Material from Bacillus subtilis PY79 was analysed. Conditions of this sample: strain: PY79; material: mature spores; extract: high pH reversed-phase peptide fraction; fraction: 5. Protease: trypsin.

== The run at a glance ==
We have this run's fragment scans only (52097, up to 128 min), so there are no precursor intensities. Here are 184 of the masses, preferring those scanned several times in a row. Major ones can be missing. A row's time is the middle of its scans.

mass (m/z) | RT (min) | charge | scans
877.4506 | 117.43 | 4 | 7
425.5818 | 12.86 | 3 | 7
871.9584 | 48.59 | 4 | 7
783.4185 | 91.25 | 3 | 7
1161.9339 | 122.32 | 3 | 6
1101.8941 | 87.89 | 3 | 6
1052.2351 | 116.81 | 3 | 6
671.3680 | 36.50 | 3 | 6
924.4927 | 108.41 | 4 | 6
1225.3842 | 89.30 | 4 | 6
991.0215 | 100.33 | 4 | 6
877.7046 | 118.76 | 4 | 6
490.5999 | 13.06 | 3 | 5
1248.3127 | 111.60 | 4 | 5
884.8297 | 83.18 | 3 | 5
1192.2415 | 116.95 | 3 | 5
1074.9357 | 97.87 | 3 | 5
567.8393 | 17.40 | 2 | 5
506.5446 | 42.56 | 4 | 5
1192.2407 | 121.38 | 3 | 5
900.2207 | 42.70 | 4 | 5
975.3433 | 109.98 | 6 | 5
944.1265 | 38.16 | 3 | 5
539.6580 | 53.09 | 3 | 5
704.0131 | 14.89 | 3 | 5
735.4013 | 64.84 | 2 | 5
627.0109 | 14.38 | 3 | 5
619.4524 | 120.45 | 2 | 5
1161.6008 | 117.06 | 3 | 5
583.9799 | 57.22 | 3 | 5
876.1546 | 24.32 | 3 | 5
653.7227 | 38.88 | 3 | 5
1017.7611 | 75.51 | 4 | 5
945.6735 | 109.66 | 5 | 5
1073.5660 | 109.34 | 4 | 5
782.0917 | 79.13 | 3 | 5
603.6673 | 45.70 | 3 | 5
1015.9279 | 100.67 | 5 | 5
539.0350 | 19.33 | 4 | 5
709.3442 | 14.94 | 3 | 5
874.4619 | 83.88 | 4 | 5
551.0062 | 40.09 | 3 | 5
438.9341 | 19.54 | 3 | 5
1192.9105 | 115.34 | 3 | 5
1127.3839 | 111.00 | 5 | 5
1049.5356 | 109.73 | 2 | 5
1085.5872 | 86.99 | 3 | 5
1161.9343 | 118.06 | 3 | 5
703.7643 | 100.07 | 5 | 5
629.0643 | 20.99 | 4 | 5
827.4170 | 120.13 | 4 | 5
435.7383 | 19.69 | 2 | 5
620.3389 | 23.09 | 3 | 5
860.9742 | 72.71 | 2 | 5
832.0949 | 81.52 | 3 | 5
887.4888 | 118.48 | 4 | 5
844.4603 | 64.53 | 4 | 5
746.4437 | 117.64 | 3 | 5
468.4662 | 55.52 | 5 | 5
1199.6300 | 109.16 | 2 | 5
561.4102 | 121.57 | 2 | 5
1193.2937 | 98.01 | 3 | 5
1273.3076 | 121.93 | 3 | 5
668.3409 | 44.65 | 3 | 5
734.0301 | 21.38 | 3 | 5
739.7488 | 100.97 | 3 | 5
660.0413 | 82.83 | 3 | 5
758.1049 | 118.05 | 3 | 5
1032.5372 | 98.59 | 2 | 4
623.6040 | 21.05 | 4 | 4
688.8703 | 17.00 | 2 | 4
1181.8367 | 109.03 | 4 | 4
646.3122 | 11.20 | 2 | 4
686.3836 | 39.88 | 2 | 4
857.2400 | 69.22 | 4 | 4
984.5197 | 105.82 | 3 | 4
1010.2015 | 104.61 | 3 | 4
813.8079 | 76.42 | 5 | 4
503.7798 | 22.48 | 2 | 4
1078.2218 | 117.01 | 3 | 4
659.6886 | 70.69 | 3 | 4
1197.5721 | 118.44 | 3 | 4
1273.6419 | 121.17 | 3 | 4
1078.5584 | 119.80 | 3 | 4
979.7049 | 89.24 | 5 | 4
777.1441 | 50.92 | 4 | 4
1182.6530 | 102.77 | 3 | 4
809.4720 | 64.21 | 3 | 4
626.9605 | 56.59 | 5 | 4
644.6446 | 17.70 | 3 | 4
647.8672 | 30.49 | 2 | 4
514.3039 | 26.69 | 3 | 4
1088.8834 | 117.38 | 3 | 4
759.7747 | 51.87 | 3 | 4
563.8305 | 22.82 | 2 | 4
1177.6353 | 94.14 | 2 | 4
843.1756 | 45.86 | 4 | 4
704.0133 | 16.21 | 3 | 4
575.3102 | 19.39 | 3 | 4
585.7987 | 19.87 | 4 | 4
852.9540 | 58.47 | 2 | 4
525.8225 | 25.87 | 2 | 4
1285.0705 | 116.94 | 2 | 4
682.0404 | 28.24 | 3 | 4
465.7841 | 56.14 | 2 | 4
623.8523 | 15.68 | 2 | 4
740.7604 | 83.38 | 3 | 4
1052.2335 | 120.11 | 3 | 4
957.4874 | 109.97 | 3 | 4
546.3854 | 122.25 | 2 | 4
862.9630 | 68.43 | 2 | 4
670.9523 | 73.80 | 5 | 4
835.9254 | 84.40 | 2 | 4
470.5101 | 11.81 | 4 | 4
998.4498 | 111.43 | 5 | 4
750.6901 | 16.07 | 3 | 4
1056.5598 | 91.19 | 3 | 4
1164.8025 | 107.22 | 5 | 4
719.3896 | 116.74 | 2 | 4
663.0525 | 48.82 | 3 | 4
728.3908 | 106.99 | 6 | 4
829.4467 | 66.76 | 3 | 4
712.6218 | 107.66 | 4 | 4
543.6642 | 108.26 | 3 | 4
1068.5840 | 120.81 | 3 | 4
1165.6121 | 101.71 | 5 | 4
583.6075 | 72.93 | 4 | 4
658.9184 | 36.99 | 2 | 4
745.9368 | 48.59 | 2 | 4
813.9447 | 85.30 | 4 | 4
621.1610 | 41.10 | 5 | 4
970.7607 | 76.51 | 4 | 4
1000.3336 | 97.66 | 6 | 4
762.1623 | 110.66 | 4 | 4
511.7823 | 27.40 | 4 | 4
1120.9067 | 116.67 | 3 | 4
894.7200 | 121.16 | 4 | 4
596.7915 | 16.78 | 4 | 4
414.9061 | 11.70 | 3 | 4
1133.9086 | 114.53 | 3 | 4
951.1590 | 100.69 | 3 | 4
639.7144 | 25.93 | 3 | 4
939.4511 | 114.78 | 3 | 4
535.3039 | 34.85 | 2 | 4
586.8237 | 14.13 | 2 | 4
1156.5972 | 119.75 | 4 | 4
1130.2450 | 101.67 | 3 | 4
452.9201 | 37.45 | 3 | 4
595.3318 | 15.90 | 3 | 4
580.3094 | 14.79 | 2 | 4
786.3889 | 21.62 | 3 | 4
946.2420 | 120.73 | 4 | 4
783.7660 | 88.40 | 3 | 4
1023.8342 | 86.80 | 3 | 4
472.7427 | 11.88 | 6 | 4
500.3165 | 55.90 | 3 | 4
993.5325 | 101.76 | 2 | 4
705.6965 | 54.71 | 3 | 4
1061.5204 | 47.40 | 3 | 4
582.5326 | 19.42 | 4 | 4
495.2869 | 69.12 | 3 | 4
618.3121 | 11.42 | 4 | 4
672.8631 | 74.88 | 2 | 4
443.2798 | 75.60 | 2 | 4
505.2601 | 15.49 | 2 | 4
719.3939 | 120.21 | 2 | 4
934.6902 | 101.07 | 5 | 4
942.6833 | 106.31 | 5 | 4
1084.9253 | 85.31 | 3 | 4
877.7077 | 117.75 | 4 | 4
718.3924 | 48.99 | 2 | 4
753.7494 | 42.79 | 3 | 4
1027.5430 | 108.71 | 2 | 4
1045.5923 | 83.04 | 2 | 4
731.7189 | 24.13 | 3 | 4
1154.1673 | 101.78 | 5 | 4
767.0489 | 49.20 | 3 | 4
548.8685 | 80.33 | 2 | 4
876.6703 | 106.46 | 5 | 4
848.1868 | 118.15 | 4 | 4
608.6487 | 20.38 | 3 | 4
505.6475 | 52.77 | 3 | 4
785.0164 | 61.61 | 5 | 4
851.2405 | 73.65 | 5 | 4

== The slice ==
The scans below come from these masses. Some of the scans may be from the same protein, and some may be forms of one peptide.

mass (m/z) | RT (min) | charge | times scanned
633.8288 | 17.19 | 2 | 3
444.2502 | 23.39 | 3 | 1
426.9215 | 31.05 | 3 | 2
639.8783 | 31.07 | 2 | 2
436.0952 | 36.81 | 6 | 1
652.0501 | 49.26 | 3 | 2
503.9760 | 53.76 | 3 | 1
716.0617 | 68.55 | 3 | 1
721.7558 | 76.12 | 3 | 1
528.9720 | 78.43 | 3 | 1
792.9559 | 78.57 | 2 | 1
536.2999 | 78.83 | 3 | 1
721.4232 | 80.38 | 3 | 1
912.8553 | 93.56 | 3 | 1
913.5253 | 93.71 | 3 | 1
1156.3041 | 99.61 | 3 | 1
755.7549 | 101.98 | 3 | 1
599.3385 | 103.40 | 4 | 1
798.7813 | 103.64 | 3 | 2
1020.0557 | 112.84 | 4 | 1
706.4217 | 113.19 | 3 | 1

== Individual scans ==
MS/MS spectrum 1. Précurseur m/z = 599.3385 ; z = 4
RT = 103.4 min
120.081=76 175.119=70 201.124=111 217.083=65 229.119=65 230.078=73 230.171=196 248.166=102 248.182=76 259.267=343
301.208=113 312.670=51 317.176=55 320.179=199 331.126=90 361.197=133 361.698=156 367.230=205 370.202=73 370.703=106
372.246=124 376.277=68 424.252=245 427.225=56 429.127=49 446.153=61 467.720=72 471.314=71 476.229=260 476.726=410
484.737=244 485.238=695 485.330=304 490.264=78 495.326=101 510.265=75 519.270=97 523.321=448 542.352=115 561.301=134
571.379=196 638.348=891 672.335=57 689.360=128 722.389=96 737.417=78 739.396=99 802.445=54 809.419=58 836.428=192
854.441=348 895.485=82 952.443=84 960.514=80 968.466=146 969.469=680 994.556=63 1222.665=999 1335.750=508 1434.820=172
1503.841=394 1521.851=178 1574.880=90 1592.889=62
Suggested sequence: [+229.1629]-APPREDVIDLVSALQASIDR
Estimated confidence: good
From: Non-homologous end joining protein Ku (ku, O34859)
Fragment annotation:
y1 175.119
intact tag 230.171
b1 301.208
y4 490.264
y5 561.301
y6-NH3 672.335
y6 689.360
y7 802.445
b6 895.485
y9 960.514
b7 994.556
b9 1222.665
b10 1335.750
b11 1434.820
b12-H2O 1503.841
b12 1521.851
b13-H2O 1574.880
b13 1592.889

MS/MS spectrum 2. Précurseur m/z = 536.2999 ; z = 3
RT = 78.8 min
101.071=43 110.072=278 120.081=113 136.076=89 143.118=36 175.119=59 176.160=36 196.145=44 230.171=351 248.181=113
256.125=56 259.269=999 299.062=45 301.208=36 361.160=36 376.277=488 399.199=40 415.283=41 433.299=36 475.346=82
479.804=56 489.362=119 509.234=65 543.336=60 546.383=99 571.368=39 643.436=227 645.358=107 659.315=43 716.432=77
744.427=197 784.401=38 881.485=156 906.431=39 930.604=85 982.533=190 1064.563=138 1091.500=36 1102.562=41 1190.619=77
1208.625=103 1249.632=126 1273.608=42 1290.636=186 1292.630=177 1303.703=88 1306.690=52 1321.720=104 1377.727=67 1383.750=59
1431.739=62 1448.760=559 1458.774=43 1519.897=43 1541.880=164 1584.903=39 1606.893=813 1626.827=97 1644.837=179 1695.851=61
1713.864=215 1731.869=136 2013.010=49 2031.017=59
Suggested sequence: no confident match

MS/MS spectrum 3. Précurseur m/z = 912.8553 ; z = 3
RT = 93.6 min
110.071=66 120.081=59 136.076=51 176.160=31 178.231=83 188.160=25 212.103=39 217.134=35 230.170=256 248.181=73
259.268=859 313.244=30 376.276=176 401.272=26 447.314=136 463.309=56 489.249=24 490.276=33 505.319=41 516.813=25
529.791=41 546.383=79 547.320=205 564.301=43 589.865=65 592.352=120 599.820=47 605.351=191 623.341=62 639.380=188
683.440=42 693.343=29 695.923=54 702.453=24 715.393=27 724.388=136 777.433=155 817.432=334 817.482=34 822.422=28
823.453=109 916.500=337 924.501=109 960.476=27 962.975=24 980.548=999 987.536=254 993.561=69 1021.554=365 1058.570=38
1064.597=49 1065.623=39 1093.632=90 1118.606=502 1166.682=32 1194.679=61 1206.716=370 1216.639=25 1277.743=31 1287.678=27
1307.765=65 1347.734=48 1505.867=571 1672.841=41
Suggested sequence: [+229.1629]-DK[+229.1629]YDIIALDLPPFGQSEK[+229.1629]
Estimated confidence: firm
From: Uncharacterized hydrolase YugF (yugF, O05235)
Fragment annotation:
immonium F 120.081
immonium Y 136.076
intact tag 230.170
y1 376.276
y2 505.319
b5 2+ 547.320
y3 592.352
b7 2+ 639.380
b8 2+ 695.923
b2 702.453
y5 777.433
y6 924.501
b4 980.548
y7 1021.554
b15-NH3 2+ 1064.597
b5 1093.632
y8 1118.606
b6 1206.716
b7 1277.743
b9 1505.867
Probably mixed in: [+229.1629]-FLDPDVAASAAAENAAGLVTC[+57.0215]SK[+229.1629] [z=3] - y2 463.309, b3 605.351, y3 623.341, y4 724.388, b5 817.432, y5 823.453, b6 916.500, b7 987.536, y7 993.561, b8 1058.570, b10 1216.639, b11 1287.678, b15 1672.841

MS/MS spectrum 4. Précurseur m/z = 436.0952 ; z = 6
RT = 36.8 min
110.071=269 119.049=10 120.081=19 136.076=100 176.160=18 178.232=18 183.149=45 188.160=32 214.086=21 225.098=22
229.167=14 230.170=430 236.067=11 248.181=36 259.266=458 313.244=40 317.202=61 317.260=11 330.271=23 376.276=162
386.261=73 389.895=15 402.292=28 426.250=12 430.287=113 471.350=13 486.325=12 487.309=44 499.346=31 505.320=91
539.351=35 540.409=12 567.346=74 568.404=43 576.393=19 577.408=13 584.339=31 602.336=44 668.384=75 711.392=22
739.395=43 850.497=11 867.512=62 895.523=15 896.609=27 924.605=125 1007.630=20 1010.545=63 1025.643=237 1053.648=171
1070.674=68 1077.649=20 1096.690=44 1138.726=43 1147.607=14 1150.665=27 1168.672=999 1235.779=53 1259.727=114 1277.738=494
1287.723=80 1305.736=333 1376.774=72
Suggested sequence: [+229.1629]-SLHK[+229.1629]EDHAPIK[+229.1629]YEK[+229.1629]
Estimated confidence: firm
From: Non-homologous end joining protein Ku (ku, O34859)
Fragment annotation:
immonium H 110.071
immonium Y 136.076
intact tag 230.170
b1 317.202
y1 376.276
a2 402.292
b2 430.287
internal IK[+229.1629] 471.350
y2-H2O 487.309
y2 505.320
a3 539.351
b3 567.346
internal PIK[+229.1629] 568.404
internal K[+229.1629]ED 602.336
y3 668.384
internal HK[+229.1629]ED 739.395
a4 896.609
b4 924.605
y4-H2O 1007.630
y4 1025.643
b5 1053.648
y5 1138.726
b6-H2O 1150.665
b6 1168.672
y6 1235.779
a7 1277.738
b7-H2O 1287.723
b7 1305.736
b8 1376.774

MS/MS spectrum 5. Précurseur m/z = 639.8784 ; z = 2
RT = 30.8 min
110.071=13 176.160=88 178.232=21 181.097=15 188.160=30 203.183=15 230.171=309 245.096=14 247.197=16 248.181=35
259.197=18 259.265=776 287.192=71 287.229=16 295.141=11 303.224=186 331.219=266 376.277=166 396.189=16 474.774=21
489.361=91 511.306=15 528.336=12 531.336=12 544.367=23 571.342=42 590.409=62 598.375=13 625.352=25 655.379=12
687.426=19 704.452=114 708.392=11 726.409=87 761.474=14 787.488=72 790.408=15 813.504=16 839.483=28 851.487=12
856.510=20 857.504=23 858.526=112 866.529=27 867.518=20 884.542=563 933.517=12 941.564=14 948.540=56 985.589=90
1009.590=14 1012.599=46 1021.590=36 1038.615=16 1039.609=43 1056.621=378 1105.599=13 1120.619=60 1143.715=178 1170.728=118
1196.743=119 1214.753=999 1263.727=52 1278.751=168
Suggested sequence: [+229.1629]-TPM[+15.9949]NTLK[+229.1629]
Estimated confidence: firm
From: Carboxylesterase (est, O32232)
Fragment annotation:
intact tag 230.171
a1 303.224
b1 331.219
y1 376.277
y6 2+ 474.774
y2 489.361
b3-CH4SO 511.306
y3 590.409
b4-CH4SO 625.352
y4-NH3 687.426
y4 704.452
y5-CH4SO 787.488
b6-CH4SO 839.483
y5 851.487
y6-CH4SO 884.542
y6 948.540
prec 1278.751

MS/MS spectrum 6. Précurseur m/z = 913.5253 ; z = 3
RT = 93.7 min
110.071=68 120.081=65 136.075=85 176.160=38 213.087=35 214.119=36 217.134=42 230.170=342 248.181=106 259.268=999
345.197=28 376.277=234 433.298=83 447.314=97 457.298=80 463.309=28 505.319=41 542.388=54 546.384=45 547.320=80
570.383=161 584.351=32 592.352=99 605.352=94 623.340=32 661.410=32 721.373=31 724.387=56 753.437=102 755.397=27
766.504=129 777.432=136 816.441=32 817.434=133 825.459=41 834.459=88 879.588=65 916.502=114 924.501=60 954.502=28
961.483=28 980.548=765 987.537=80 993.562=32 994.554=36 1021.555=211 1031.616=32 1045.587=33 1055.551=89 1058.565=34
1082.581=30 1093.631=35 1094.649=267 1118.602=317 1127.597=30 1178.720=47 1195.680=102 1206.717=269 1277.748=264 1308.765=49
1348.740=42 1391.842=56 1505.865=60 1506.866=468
Suggested sequence: [+229.1629]-DK[+229.1629]YDIIALDLPPFGQSEK[+229.1629] via the M+2 peak
Estimated confidence: firm
From: Uncharacterized hydrolase YugF (yugF, O05235)
Fragment annotation:
immonium F 120.081
immonium Y 136.075
intact tag 230.170
b1 345.197
y1 376.277
y2 505.319
b5 2+ 547.320
y3 592.352
b9 2+ 753.437
y5 777.432
y6 924.501
b4 980.548
y7 1021.555
b5 1093.631
y8 1118.602
a6 1178.720
b6 1206.717
b7 1277.748
b9 1505.865
b9 iso1 1506.866

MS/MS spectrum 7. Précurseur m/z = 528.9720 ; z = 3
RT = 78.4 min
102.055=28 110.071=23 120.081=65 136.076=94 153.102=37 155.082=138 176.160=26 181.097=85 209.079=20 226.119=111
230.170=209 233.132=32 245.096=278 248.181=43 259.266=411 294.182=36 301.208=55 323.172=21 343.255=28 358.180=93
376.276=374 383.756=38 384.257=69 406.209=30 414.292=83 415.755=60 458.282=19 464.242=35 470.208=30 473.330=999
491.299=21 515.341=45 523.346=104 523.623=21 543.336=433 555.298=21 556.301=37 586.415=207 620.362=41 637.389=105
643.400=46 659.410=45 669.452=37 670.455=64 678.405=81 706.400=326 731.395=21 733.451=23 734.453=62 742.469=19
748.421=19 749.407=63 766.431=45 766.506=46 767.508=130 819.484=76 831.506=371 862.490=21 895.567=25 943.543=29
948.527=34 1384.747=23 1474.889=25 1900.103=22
Suggested sequence: [+229.1629]-AIEYLENFK[+229.1629]
Estimated confidence: firm
From: Nicotinate phosphoribosyltransferase (pncB, O32090)
Fragment annotation:
immonium E 102.055
immonium F 120.081
immonium Y 136.076
intact tag 230.170
b1 301.208
y1 376.276
b2 414.292
a3 515.341
y2 523.346
b3 543.336
y3-NH3 620.362
y3 637.389
a4 678.405
b4 706.400
y4-H2O 748.421
y4-NH3 749.407
y4 766.431
b5 819.484
y5-NH3 862.490
b6 948.527

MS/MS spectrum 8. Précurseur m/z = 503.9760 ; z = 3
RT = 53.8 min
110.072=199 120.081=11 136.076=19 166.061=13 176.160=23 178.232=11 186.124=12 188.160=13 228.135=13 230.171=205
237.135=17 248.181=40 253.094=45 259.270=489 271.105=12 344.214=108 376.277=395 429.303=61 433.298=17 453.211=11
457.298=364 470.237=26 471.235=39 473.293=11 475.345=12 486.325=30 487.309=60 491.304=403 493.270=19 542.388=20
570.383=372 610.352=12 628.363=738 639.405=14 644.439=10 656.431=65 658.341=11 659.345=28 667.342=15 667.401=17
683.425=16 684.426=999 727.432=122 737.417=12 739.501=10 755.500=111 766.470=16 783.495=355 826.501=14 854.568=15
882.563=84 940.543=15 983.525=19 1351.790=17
Suggested sequence: [+229.1629]-NLLNVVHDK[+229.1629]
Estimated confidence: firm
From: Uncharacterized hydrolase YugF (yugF, O05235)
Fragment annotation:
immonium H 110.072
internal LN 228.135
intact tag 230.171
internal VH 237.135
internal HD 253.094
b1 344.214
y1 376.277
a2 429.303
b2 457.298
y2-H2O 473.293
y2 491.304
a3 542.388
b3 570.383
y3-H2O 610.352
y3 628.363
a4 656.431
b4-NH3 667.401
b4 684.426
y4 727.432
a5 755.500
b5-NH3 766.470
b5 783.495
y5 826.501
a6 854.568
b6 882.563
y6 940.543

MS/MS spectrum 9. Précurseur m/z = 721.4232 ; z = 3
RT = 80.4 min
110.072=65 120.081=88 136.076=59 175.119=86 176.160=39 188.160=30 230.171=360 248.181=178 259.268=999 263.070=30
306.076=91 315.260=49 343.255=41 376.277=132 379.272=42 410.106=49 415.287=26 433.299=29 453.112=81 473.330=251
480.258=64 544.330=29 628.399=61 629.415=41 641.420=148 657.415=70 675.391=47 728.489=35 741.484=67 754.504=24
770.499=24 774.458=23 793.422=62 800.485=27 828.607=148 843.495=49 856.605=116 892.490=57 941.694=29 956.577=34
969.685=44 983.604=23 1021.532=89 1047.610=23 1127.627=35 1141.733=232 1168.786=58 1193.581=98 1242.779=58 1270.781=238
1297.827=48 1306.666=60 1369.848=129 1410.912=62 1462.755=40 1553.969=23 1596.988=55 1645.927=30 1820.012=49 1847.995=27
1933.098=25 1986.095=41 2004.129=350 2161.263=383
Suggested sequence: [+229.1629]-IK[+229.1629]GVIGDEVALEFGTR
Estimated confidence: firm
From: Nicotinate phosphoribosyltransferase (pncB, O32090)
Fragment annotation:
immonium F 120.081
y1 175.119
intact tag 230.171
a1 315.260
b1 343.255
b3 2+ 379.272
y4 480.258
y7 793.422
a4 828.607
b4 856.605
y8 892.490
a5 941.694
b5 969.685
y9 1021.532
b7 1141.733
y11 1193.581
a8 1242.779
b8 1270.781
y12 1306.666
b9 1369.848
y14 1462.755
b11 1553.969
y15 1820.012

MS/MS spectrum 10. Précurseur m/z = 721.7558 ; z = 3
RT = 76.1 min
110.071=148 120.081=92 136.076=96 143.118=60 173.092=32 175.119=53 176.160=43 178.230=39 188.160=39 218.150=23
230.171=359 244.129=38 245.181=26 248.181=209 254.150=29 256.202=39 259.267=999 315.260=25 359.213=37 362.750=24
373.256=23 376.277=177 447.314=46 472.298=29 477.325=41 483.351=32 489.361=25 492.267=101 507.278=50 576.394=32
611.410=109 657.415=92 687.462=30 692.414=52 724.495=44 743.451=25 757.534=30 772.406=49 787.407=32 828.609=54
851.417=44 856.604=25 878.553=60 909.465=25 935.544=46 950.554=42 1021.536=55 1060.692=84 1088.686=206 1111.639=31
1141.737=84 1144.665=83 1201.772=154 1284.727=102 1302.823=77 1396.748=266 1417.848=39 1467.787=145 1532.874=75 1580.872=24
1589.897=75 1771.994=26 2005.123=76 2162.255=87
Suggested sequence: [+229.1629]-IK[+229.1629]GVIGDEVALEFGTR via the M+1 peak
Estimated confidence: tentative
From: Nicotinate phosphoribosyltransferase (pncB, O32090), if the peptide is right
Fragment annotation:
immonium F 120.081
y1 175.119
intact tag 230.171
a1 315.260
b3 757.534
a4 828.609
b4 856.604
b14-NH3 2+ 935.544
y9 1021.536
b7 1141.737
prec 2162.255

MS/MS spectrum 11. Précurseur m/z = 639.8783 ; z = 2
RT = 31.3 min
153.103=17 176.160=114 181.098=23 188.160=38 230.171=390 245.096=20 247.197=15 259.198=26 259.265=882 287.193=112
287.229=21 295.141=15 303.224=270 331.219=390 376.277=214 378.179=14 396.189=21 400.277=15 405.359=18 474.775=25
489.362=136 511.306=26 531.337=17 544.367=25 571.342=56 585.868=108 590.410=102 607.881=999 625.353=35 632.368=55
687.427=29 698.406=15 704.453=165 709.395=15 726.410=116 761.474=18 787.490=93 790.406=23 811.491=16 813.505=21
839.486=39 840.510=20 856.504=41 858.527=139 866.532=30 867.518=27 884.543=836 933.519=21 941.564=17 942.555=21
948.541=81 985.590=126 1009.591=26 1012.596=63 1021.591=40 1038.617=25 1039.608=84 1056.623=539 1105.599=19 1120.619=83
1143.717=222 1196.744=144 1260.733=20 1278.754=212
The same precursor as scan 5. The peaks in common include scan 5's b1, y1, y2, y3, y4, y6 and y6 2+.
Suggested sequence: [+229.1629]-TPM[+15.9949]NTLK[+229.1629]
Estimated confidence: firm
From: Carboxylesterase (est, O32232)
Fragment annotation:
intact tag 230.171
a1 303.224
b1 331.219
y1 376.277
a2 400.277
y6 2+ 474.775
y2 489.362
b3-CH4SO 511.306
y3 590.410
prec-CH4SO 2+ 607.881
b4-CH4SO 625.353
y4-NH3 687.427
y4 704.453
y5-CH4SO 787.490
b5 790.406
b6-CH4SO 839.486
y6-CH4SO 884.543
y6 948.541
prec 1278.754

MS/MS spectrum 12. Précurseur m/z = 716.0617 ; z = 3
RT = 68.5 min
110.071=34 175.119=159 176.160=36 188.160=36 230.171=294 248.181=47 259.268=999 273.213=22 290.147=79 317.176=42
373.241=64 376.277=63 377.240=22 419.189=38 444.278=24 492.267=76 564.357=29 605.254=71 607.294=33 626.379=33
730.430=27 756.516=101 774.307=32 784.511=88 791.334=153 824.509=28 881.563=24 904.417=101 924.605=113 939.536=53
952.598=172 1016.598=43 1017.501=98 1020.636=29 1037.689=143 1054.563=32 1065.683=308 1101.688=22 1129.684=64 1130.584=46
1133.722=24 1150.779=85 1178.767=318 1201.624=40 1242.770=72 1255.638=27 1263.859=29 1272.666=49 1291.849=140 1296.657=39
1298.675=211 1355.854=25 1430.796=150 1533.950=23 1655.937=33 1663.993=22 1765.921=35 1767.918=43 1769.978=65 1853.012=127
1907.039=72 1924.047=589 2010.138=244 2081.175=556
Suggested sequence: [+229.1629]-M[+15.9949]NK[+229.1629]PALLIWGEEDR
Estimated confidence: firm
From: Uncharacterized hydrolase YugF (yugF, O05235)
Fragment annotation:
y1 175.119
intact tag 230.171
y2 290.147
y3 419.189
y5 605.254
y6-NH3 774.307
b3-CH4SO 784.511
y6 791.334
b4-CH4SO 881.563
y7 904.417
b5-CH4SO 952.598
b5 1016.598
y8 1017.501
b6-CH4SO 1065.683
a6 1101.688
b6 1129.684
y9 1130.584
b7-CH4SO 1178.767
y10 1201.624
b7 1242.770
b8-CH4SO 1291.849
y11 1298.675
b8 1355.854
y12 1655.937
b11-CH4SO 1663.993
y13 1769.978

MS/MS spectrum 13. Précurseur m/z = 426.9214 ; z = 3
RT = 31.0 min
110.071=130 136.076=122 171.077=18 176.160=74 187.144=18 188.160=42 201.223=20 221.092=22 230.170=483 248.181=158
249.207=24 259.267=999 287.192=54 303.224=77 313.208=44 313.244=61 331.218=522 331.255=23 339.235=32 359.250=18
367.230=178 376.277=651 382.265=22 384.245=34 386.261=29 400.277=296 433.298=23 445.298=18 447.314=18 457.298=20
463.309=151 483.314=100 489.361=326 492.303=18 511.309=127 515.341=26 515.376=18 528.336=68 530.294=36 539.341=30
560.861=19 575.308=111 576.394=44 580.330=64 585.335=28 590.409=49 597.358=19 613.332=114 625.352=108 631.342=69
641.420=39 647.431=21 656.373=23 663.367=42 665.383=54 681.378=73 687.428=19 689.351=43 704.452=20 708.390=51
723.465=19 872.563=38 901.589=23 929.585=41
The same neutral mass as scan 5, at another charge and at about the same time. Recurring here: that scan's b1, y1, y2, y3 and y4.
Suggested sequence: [+229.1629]-TPM[+15.9949]NTLK[+229.1629]
Estimated confidence: firm
From: Carboxylesterase (est, O32232)
Fragment annotation:
intact tag 230.170
y3-NH3 2+ 287.192
a1 303.224
b1 331.218
y1-NH3 359.250
y1 376.277
a2 400.277
y2 489.361
b3-CH4SO 511.309
b3 575.308
y3 590.409
b4-CH4SO 625.352
y4-NH3 687.428
b4 689.351
y4 704.452

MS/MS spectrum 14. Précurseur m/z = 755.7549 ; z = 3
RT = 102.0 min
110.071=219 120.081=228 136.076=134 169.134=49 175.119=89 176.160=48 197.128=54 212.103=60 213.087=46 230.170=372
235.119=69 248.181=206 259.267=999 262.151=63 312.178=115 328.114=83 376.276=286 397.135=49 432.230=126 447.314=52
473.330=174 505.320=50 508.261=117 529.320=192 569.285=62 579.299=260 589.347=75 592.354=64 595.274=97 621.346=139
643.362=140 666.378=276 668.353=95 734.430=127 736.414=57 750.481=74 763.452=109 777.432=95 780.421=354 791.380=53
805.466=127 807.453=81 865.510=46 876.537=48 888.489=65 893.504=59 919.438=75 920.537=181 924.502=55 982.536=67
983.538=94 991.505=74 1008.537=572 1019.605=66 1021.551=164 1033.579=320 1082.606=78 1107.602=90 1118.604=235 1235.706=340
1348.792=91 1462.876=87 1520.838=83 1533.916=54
Suggested sequence: [+229.1629]-YDIIALDLPPFGQSEK[+229.1629] via the M+1 peak
Estimated confidence: firm
From: Uncharacterized hydrolase YugF (yugF, O05235)
Fragment annotation:
immonium F 120.081
immonium Y 136.076
intact tag 230.170
y1 376.276
y2 505.320
b2 508.261
y3 592.354
b3 621.346
b4 734.430
y5 777.432
b5 805.466
y6 924.502
y7 1021.551
b7 1033.579
y8 1118.604

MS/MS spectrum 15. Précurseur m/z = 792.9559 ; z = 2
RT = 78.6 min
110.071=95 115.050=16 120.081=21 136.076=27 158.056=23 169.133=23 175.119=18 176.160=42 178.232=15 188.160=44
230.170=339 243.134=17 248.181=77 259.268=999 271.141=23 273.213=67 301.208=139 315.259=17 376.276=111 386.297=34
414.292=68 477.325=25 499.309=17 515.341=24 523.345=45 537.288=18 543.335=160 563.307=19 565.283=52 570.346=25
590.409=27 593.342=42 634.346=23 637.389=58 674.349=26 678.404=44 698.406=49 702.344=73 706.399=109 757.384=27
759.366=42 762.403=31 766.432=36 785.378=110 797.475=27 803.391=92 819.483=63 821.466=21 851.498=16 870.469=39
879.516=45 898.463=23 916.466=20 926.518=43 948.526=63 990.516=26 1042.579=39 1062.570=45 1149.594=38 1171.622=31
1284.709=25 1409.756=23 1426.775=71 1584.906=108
Same neutral mass as scan 7, at another charge and at about the same time. Recurring here: that scan's b3, b4, b5, b6, y1, y2, y3 and y4.
Suggested sequence: [+229.1629]-AIEYLENFK[+229.1629]
Estimated confidence: firm
From: Nicotinate phosphoribosyltransferase (pncB, O32090)
Fragment annotation:
immonium F 120.081
immonium Y 136.076
intact tag 230.170
a1 273.213
b1 301.208
y1 376.276
a2 386.297
b2 414.292
a3 515.341
y2 523.345
b3 543.335
y8-NH3 2+ 634.346
y3 637.389
a4 678.404
b4 706.399
y4 766.432
b5 819.483
y5 879.516
b6 948.526
y6 1042.579
b7 1062.570
y7 1171.622
y8 1284.709
prec 1584.906
Probably mixed in: [+229.1629]-SM[+15.9949]VAQVEHTIVITK[+229.1629]DEPIILTK[+229.1629] [z=4] - y2 477.325, b3 563.307, y3 590.409, b5 762.403, b7 990.516

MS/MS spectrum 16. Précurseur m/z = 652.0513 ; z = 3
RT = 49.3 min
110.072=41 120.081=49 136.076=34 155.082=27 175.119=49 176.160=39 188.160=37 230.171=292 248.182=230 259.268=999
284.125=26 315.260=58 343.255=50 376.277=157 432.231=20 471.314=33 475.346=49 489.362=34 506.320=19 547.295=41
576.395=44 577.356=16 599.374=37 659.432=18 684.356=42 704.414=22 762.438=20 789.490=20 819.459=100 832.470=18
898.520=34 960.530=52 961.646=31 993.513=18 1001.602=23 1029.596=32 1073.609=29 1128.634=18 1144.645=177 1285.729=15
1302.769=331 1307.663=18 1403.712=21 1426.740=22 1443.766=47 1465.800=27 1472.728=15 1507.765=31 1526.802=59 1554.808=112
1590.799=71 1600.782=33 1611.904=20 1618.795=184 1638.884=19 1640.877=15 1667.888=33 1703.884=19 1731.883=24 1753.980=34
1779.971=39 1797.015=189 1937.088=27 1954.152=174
Suggested sequence: [+229.1629]-LYAATEDK[+229.1629]DIK[+229.1629]
Estimated confidence: good
From: Non-homologous end joining protein Ku (ku, O34859)
Fragment annotation:
immonium Y 136.076
intact tag 230.171
a1 315.260
b1 343.255
y1 376.277
y2 489.362
b2 506.320
b3 577.356
y4 961.646
b7 993.513
b9 1465.800
y10 1611.904
prec 1954.152

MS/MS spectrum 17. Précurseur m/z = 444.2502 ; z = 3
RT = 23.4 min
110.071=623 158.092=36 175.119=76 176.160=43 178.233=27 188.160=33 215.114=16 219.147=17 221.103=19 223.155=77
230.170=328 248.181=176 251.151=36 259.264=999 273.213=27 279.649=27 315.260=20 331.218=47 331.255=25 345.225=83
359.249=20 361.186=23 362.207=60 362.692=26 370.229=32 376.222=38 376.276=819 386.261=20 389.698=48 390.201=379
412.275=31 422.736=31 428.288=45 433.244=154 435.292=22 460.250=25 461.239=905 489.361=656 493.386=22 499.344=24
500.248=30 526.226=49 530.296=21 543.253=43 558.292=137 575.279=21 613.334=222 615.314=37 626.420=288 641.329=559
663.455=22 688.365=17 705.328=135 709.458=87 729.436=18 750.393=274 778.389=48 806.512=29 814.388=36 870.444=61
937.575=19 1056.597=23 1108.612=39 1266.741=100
Suggested sequence: [+229.1629]-C[+57.0215]APM[+15.9949]HIK[+229.1629]
Estimated confidence: firm
From: Carboxylesterase (est, O32232)
Fragment annotation:
immonium H 110.071
internal HI-CO 223.155
intact tag 230.170
internal HI 251.151
y1-NH3 359.249
a1 362.207
y1 376.276
b1 390.201
a2 433.244
b2 461.239
y2 489.361
a3 530.296
b3 558.292
y3 626.420
b4-CH4SO 641.329
b4 705.328
y4-CH4SO 709.458
b5-CH4SO 778.389
y5-CH4SO 806.512

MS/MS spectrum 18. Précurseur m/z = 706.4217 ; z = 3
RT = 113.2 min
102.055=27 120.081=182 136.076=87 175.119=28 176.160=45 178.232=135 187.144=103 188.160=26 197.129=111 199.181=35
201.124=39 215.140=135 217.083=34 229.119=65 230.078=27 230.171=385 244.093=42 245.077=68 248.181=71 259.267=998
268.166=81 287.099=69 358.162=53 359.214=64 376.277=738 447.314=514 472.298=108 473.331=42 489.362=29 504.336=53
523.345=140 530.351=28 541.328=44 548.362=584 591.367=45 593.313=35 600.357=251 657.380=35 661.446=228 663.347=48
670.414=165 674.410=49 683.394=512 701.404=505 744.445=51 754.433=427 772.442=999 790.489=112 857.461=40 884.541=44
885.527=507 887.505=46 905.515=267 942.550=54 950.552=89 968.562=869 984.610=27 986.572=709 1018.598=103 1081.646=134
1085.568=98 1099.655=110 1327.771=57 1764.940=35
Suggested sequence: [+229.1629]-ELQTAITLIDELTAK[+229.1629]
Estimated confidence: firm
From: Non-homologous end joining protein Ku (ku, O34859)
Fragment annotation:
immonium E 102.055
internal IT-CO 187.144
internal IT-H2O 197.129
internal ID-CO 201.124
internal IT 215.140
internal DE-CO 217.083
internal ID 229.119
intact tag 230.171
internal DE 245.077
internal IDE 358.162
b1 359.214
y1 376.277
y2 447.314
b2 472.298
y3-H2O 530.351
y3 548.362
b3 600.357
y4 661.446
b4-H2O 683.394
b4 701.404
a5 744.445
b5-H2O 754.433
b5 772.442
y5 790.489
b6 885.527
y6-H2O 887.505
y6 905.515
b7-H2O 968.562
b7 986.572
y7 1018.598
b8-H2O 1081.646
b8 1099.655
b10 1327.771

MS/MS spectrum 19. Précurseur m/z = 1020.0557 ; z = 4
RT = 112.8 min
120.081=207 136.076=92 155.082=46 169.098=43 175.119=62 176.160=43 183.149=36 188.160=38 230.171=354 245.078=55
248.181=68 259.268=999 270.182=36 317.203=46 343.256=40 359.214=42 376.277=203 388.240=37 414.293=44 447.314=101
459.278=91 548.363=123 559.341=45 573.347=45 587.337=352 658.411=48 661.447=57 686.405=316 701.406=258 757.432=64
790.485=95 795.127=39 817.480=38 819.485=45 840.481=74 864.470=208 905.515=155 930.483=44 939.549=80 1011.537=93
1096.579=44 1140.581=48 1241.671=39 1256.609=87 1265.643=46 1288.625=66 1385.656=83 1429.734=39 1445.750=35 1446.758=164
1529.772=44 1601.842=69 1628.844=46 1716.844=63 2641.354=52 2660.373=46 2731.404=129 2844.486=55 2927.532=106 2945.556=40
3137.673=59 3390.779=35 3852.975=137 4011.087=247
Suggested sequence: [+229.1629]-SAAQVPGVPDQSNVNDK[+229.1629]ELQTAITLIDELTAK[+229.1629] and an aluminium ion in place of three protons (+23.958 Da), position not fixed by the fragments
Estimated confidence: tentative
From: Non-homologous end joining protein Ku (ku, O34859), if the peptide is right
Fragment annotation:
intact tag 230.171
b1 317.203
y1 376.277
b2 388.240
y2 447.314
b3 459.278
y3 548.363
a4 559.341
b4 587.337
a5 658.411
y4 661.447
b5 686.405
y5 790.485
b7 840.481
y6 905.515
b8 939.549

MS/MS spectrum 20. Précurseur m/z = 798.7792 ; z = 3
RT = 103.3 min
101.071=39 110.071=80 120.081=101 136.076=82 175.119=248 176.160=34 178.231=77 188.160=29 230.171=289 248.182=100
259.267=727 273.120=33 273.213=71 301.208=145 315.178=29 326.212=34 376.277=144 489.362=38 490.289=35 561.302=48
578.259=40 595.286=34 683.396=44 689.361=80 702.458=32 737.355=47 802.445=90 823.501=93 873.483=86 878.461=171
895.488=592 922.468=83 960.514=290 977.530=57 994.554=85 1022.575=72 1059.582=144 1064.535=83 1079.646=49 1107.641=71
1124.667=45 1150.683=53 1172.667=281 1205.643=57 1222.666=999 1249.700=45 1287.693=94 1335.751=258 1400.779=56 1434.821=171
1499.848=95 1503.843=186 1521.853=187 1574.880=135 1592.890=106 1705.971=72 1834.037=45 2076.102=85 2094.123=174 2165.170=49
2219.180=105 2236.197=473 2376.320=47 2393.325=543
The same neutral mass as scan 1, at another charge and at about the same time. The peaks in common include scan 1's b11, b12, b13, y1, y5, y6, y7 and y9.
Suggested sequence: [+229.1629]-APPREDVIDLVSALQASIDR
Estimated confidence: firm
From: Non-homologous end joining protein Ku (ku, O34859)
Fragment annotation:
immonium Q 101.071
y1 175.119
intact tag 230.171
y2-NH3 273.120
a1 273.213
b1 301.208
b4 2+ 326.212
y5 561.302
internal PPRED 595.286
y6 689.361
y7 802.445
y8 873.483
b6-NH3 878.461
b6 895.488
y9 960.514
b7-NH3 977.530
b7 994.554
y10 1059.582
a8 1079.646
b8 1107.641
y11 1172.667
b9-NH3 1205.643
b9 1222.666
y12 1287.693
b10 1335.751
y13 1400.779
b11 1434.821
y14 1499.848
b12-H2O 1503.843
b12 1521.853
b13-H2O 1574.880
b13 1592.890
b14 1705.971
b15 1834.037
y19-H2O 2076.102
y19 2094.123

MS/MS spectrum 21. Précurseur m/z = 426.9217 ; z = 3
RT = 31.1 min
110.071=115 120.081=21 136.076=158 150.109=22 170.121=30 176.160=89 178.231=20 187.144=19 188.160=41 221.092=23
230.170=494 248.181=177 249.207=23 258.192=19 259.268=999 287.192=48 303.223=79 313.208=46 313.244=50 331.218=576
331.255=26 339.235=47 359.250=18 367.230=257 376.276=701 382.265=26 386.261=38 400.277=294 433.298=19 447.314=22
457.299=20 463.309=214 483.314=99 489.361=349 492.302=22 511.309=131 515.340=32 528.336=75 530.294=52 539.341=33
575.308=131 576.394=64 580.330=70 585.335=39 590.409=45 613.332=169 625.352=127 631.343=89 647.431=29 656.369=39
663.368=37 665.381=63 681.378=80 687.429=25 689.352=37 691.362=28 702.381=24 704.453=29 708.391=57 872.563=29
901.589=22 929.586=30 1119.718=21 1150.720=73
Same precursor as scan 13 and at about the same time. The peaks in common include that scan's b1, b3, b4, y1, y2, y3 and y4.
Suggested sequence: [+229.1629]-TPM[+15.9949]NTLK[+229.1629]
Estimated confidence: firm
From: Carboxylesterase (est, O32232)
Fragment annotation:
intact tag 230.170
y3-NH3 2+ 287.192
a1 303.223
b1 331.218
y1-NH3 359.250
y1 376.276
a2 400.277
y2 489.361
b3-CH4SO 511.309
b3 575.308
y3 590.409
b4-CH4SO 625.352
y4-NH3 687.429
b4 689.352
y4 704.453

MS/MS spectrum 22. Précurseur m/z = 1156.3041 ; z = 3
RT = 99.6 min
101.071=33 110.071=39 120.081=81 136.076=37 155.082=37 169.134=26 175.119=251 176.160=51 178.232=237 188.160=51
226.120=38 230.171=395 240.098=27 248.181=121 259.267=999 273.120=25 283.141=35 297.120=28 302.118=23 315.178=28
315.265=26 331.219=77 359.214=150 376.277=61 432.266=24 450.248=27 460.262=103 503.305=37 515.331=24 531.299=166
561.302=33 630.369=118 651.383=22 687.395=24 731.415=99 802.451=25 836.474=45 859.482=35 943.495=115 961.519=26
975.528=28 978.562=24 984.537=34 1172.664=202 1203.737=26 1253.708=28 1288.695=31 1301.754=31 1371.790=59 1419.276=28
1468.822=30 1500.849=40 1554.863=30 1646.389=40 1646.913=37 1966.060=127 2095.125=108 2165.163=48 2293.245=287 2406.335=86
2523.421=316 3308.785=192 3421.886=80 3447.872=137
Suggested sequence: [+229.1629]-ETAVTPDK[+229.1629]APPREDVIDLVSALQASIDR via the M+2 peak
Estimated confidence: good
From: Non-homologous end joining protein Ku (ku, O34859)
Fragment annotation:
immonium Q 101.071
y1 175.119
intact tag 230.171
y2-NH3 273.120
a1 331.219
b1 359.214
a2 432.266
b2 460.262
a3 503.305
b3 531.299
y5 561.302
b4 630.369
b5 731.415
y7 802.451
b7 943.495
y11 1172.664
b9 1371.790
b14 1966.060
y20 2165.163
b17 2293.245
b18 2406.335

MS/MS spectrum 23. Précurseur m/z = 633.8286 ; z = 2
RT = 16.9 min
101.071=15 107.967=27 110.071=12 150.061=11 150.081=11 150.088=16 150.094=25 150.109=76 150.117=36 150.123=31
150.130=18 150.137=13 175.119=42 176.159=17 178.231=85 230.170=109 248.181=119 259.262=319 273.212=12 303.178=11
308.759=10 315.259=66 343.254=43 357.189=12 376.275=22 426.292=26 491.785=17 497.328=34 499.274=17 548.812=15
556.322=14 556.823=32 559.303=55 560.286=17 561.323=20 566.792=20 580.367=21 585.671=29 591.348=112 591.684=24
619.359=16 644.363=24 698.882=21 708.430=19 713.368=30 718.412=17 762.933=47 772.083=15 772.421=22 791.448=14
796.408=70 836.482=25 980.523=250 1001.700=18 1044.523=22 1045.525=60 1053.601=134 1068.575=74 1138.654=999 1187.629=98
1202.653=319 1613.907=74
Suggested sequence: [+229.1629]-LM[+15.9949]AM[+15.9949]QQQR
Estimated confidence: good
From: Uncharacterized protein (B4122_4013, A0A164WZX7)
Fragment annotation:
immonium Q 101.071
y1 175.119
intact tag 230.170
y2 303.178
a1 315.259
b1 343.254
b2-CH4SO 426.292
b3-CH4SO 497.328
b3 561.323
b4-CH4SO 644.363
y6-CH4SO 713.368
b5-CH4SO 772.421

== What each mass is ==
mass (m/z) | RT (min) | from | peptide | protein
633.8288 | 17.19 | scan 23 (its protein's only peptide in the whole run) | [+229.1629]-LM[+15.9949]AM[+15.9949]QQQR | Uncharacterized protein (A0A164WZX7) (rests on one peptide)
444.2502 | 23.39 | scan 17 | [+229.1629]-C[+57.0215]APM[+15.9949]HIK[+229.1629] | est
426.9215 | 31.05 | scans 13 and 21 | [+229.1629]-TPM[+15.9949]NTLK[+229.1629] | est
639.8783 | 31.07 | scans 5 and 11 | [+229.1629]-TPM[+15.9949]NTLK[+229.1629] | est
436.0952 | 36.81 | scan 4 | [+229.1629]-SLHK[+229.1629]EDHAPIK[+229.1629]YEK[+229.1629] | ku
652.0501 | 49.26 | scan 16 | [+229.1629]-LYAATEDK[+229.1629]DIK[+229.1629] | ku
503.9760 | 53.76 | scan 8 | [+229.1629]-NLLNVVHDK[+229.1629] | yugF
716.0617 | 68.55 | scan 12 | [+229.1629]-M[+15.9949]NK[+229.1629]PALLIWGEEDR | yugF
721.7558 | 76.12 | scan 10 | [+229.1629]-IK[+229.1629]GVIGDEVALEFGTR via the M+1 peak (only a guess) | pncB, if the peptide is right
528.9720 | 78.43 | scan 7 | [+229.1629]-AIEYLENFK[+229.1629] | pncB
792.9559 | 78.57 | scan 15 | [+229.1629]-AIEYLENFK[+229.1629] | pncB
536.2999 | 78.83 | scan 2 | not assigned | -
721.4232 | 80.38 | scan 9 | [+229.1629]-IK[+229.1629]GVIGDEVALEFGTR | pncB
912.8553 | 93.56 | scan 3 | [+229.1629]-DK[+229.1629]YDIIALDLPPFGQSEK[+229.1629] | yugF
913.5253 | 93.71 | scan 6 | [+229.1629]-DK[+229.1629]YDIIALDLPPFGQSEK[+229.1629] via the M+2 peak | yugF
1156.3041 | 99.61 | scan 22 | [+229.1629]-ETAVTPDK[+229.1629]APPREDVIDLVSALQASIDR via the M+2 peak | ku
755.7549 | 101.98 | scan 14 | [+229.1629]-YDIIALDLPPFGQSEK[+229.1629] via the M+1 peak | yugF
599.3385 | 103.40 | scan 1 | [+229.1629]-APPREDVIDLVSALQASIDR | ku
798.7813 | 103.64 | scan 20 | [+229.1629]-APPREDVIDLVSALQASIDR | ku
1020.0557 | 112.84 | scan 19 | [+229.1629]-SAAQVPGVPDQSNVNDK[+229.1629]ELQTAITLIDELTAK[+229.1629] + an aluminium ion in place of three protons (+23.958 Da) (site open) (only a guess) | ku, if the peptide is right
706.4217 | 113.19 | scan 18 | [+229.1629]-ELQTAITLIDELTAK[+229.1629] | ku

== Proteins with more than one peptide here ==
- Scans 1, 4, 16, 18, 20 and 22: 5 peptides of Non-homologous end joining protein Ku (ku, O34859). These scans cover residues 37-47, 50-63, 206-220 and 246-273 of its 311 residues. Scan 19 may belong here too.
- Scans 3, 6, 8, 12 and 14: 4 peptides of Uncharacterized hydrolase YugF (yugF, O05235). These scans cover residues 52-69, 163-171 and 214-227 of its 273 residues.
- Scans 5, 11, 13, 17 and 21: 2 peptides of Carboxylesterase (est, O32232). These scans cover residues 115-121 and 158-164 of its 246 residues.
- Scans 7, 9 and 15: 2 peptides of Nicotinate phosphoribosyltransferase (pncB, O32090). These scans cover residues 60-68 and 149-164 of its 490 residues. Scan 10 may belong here too.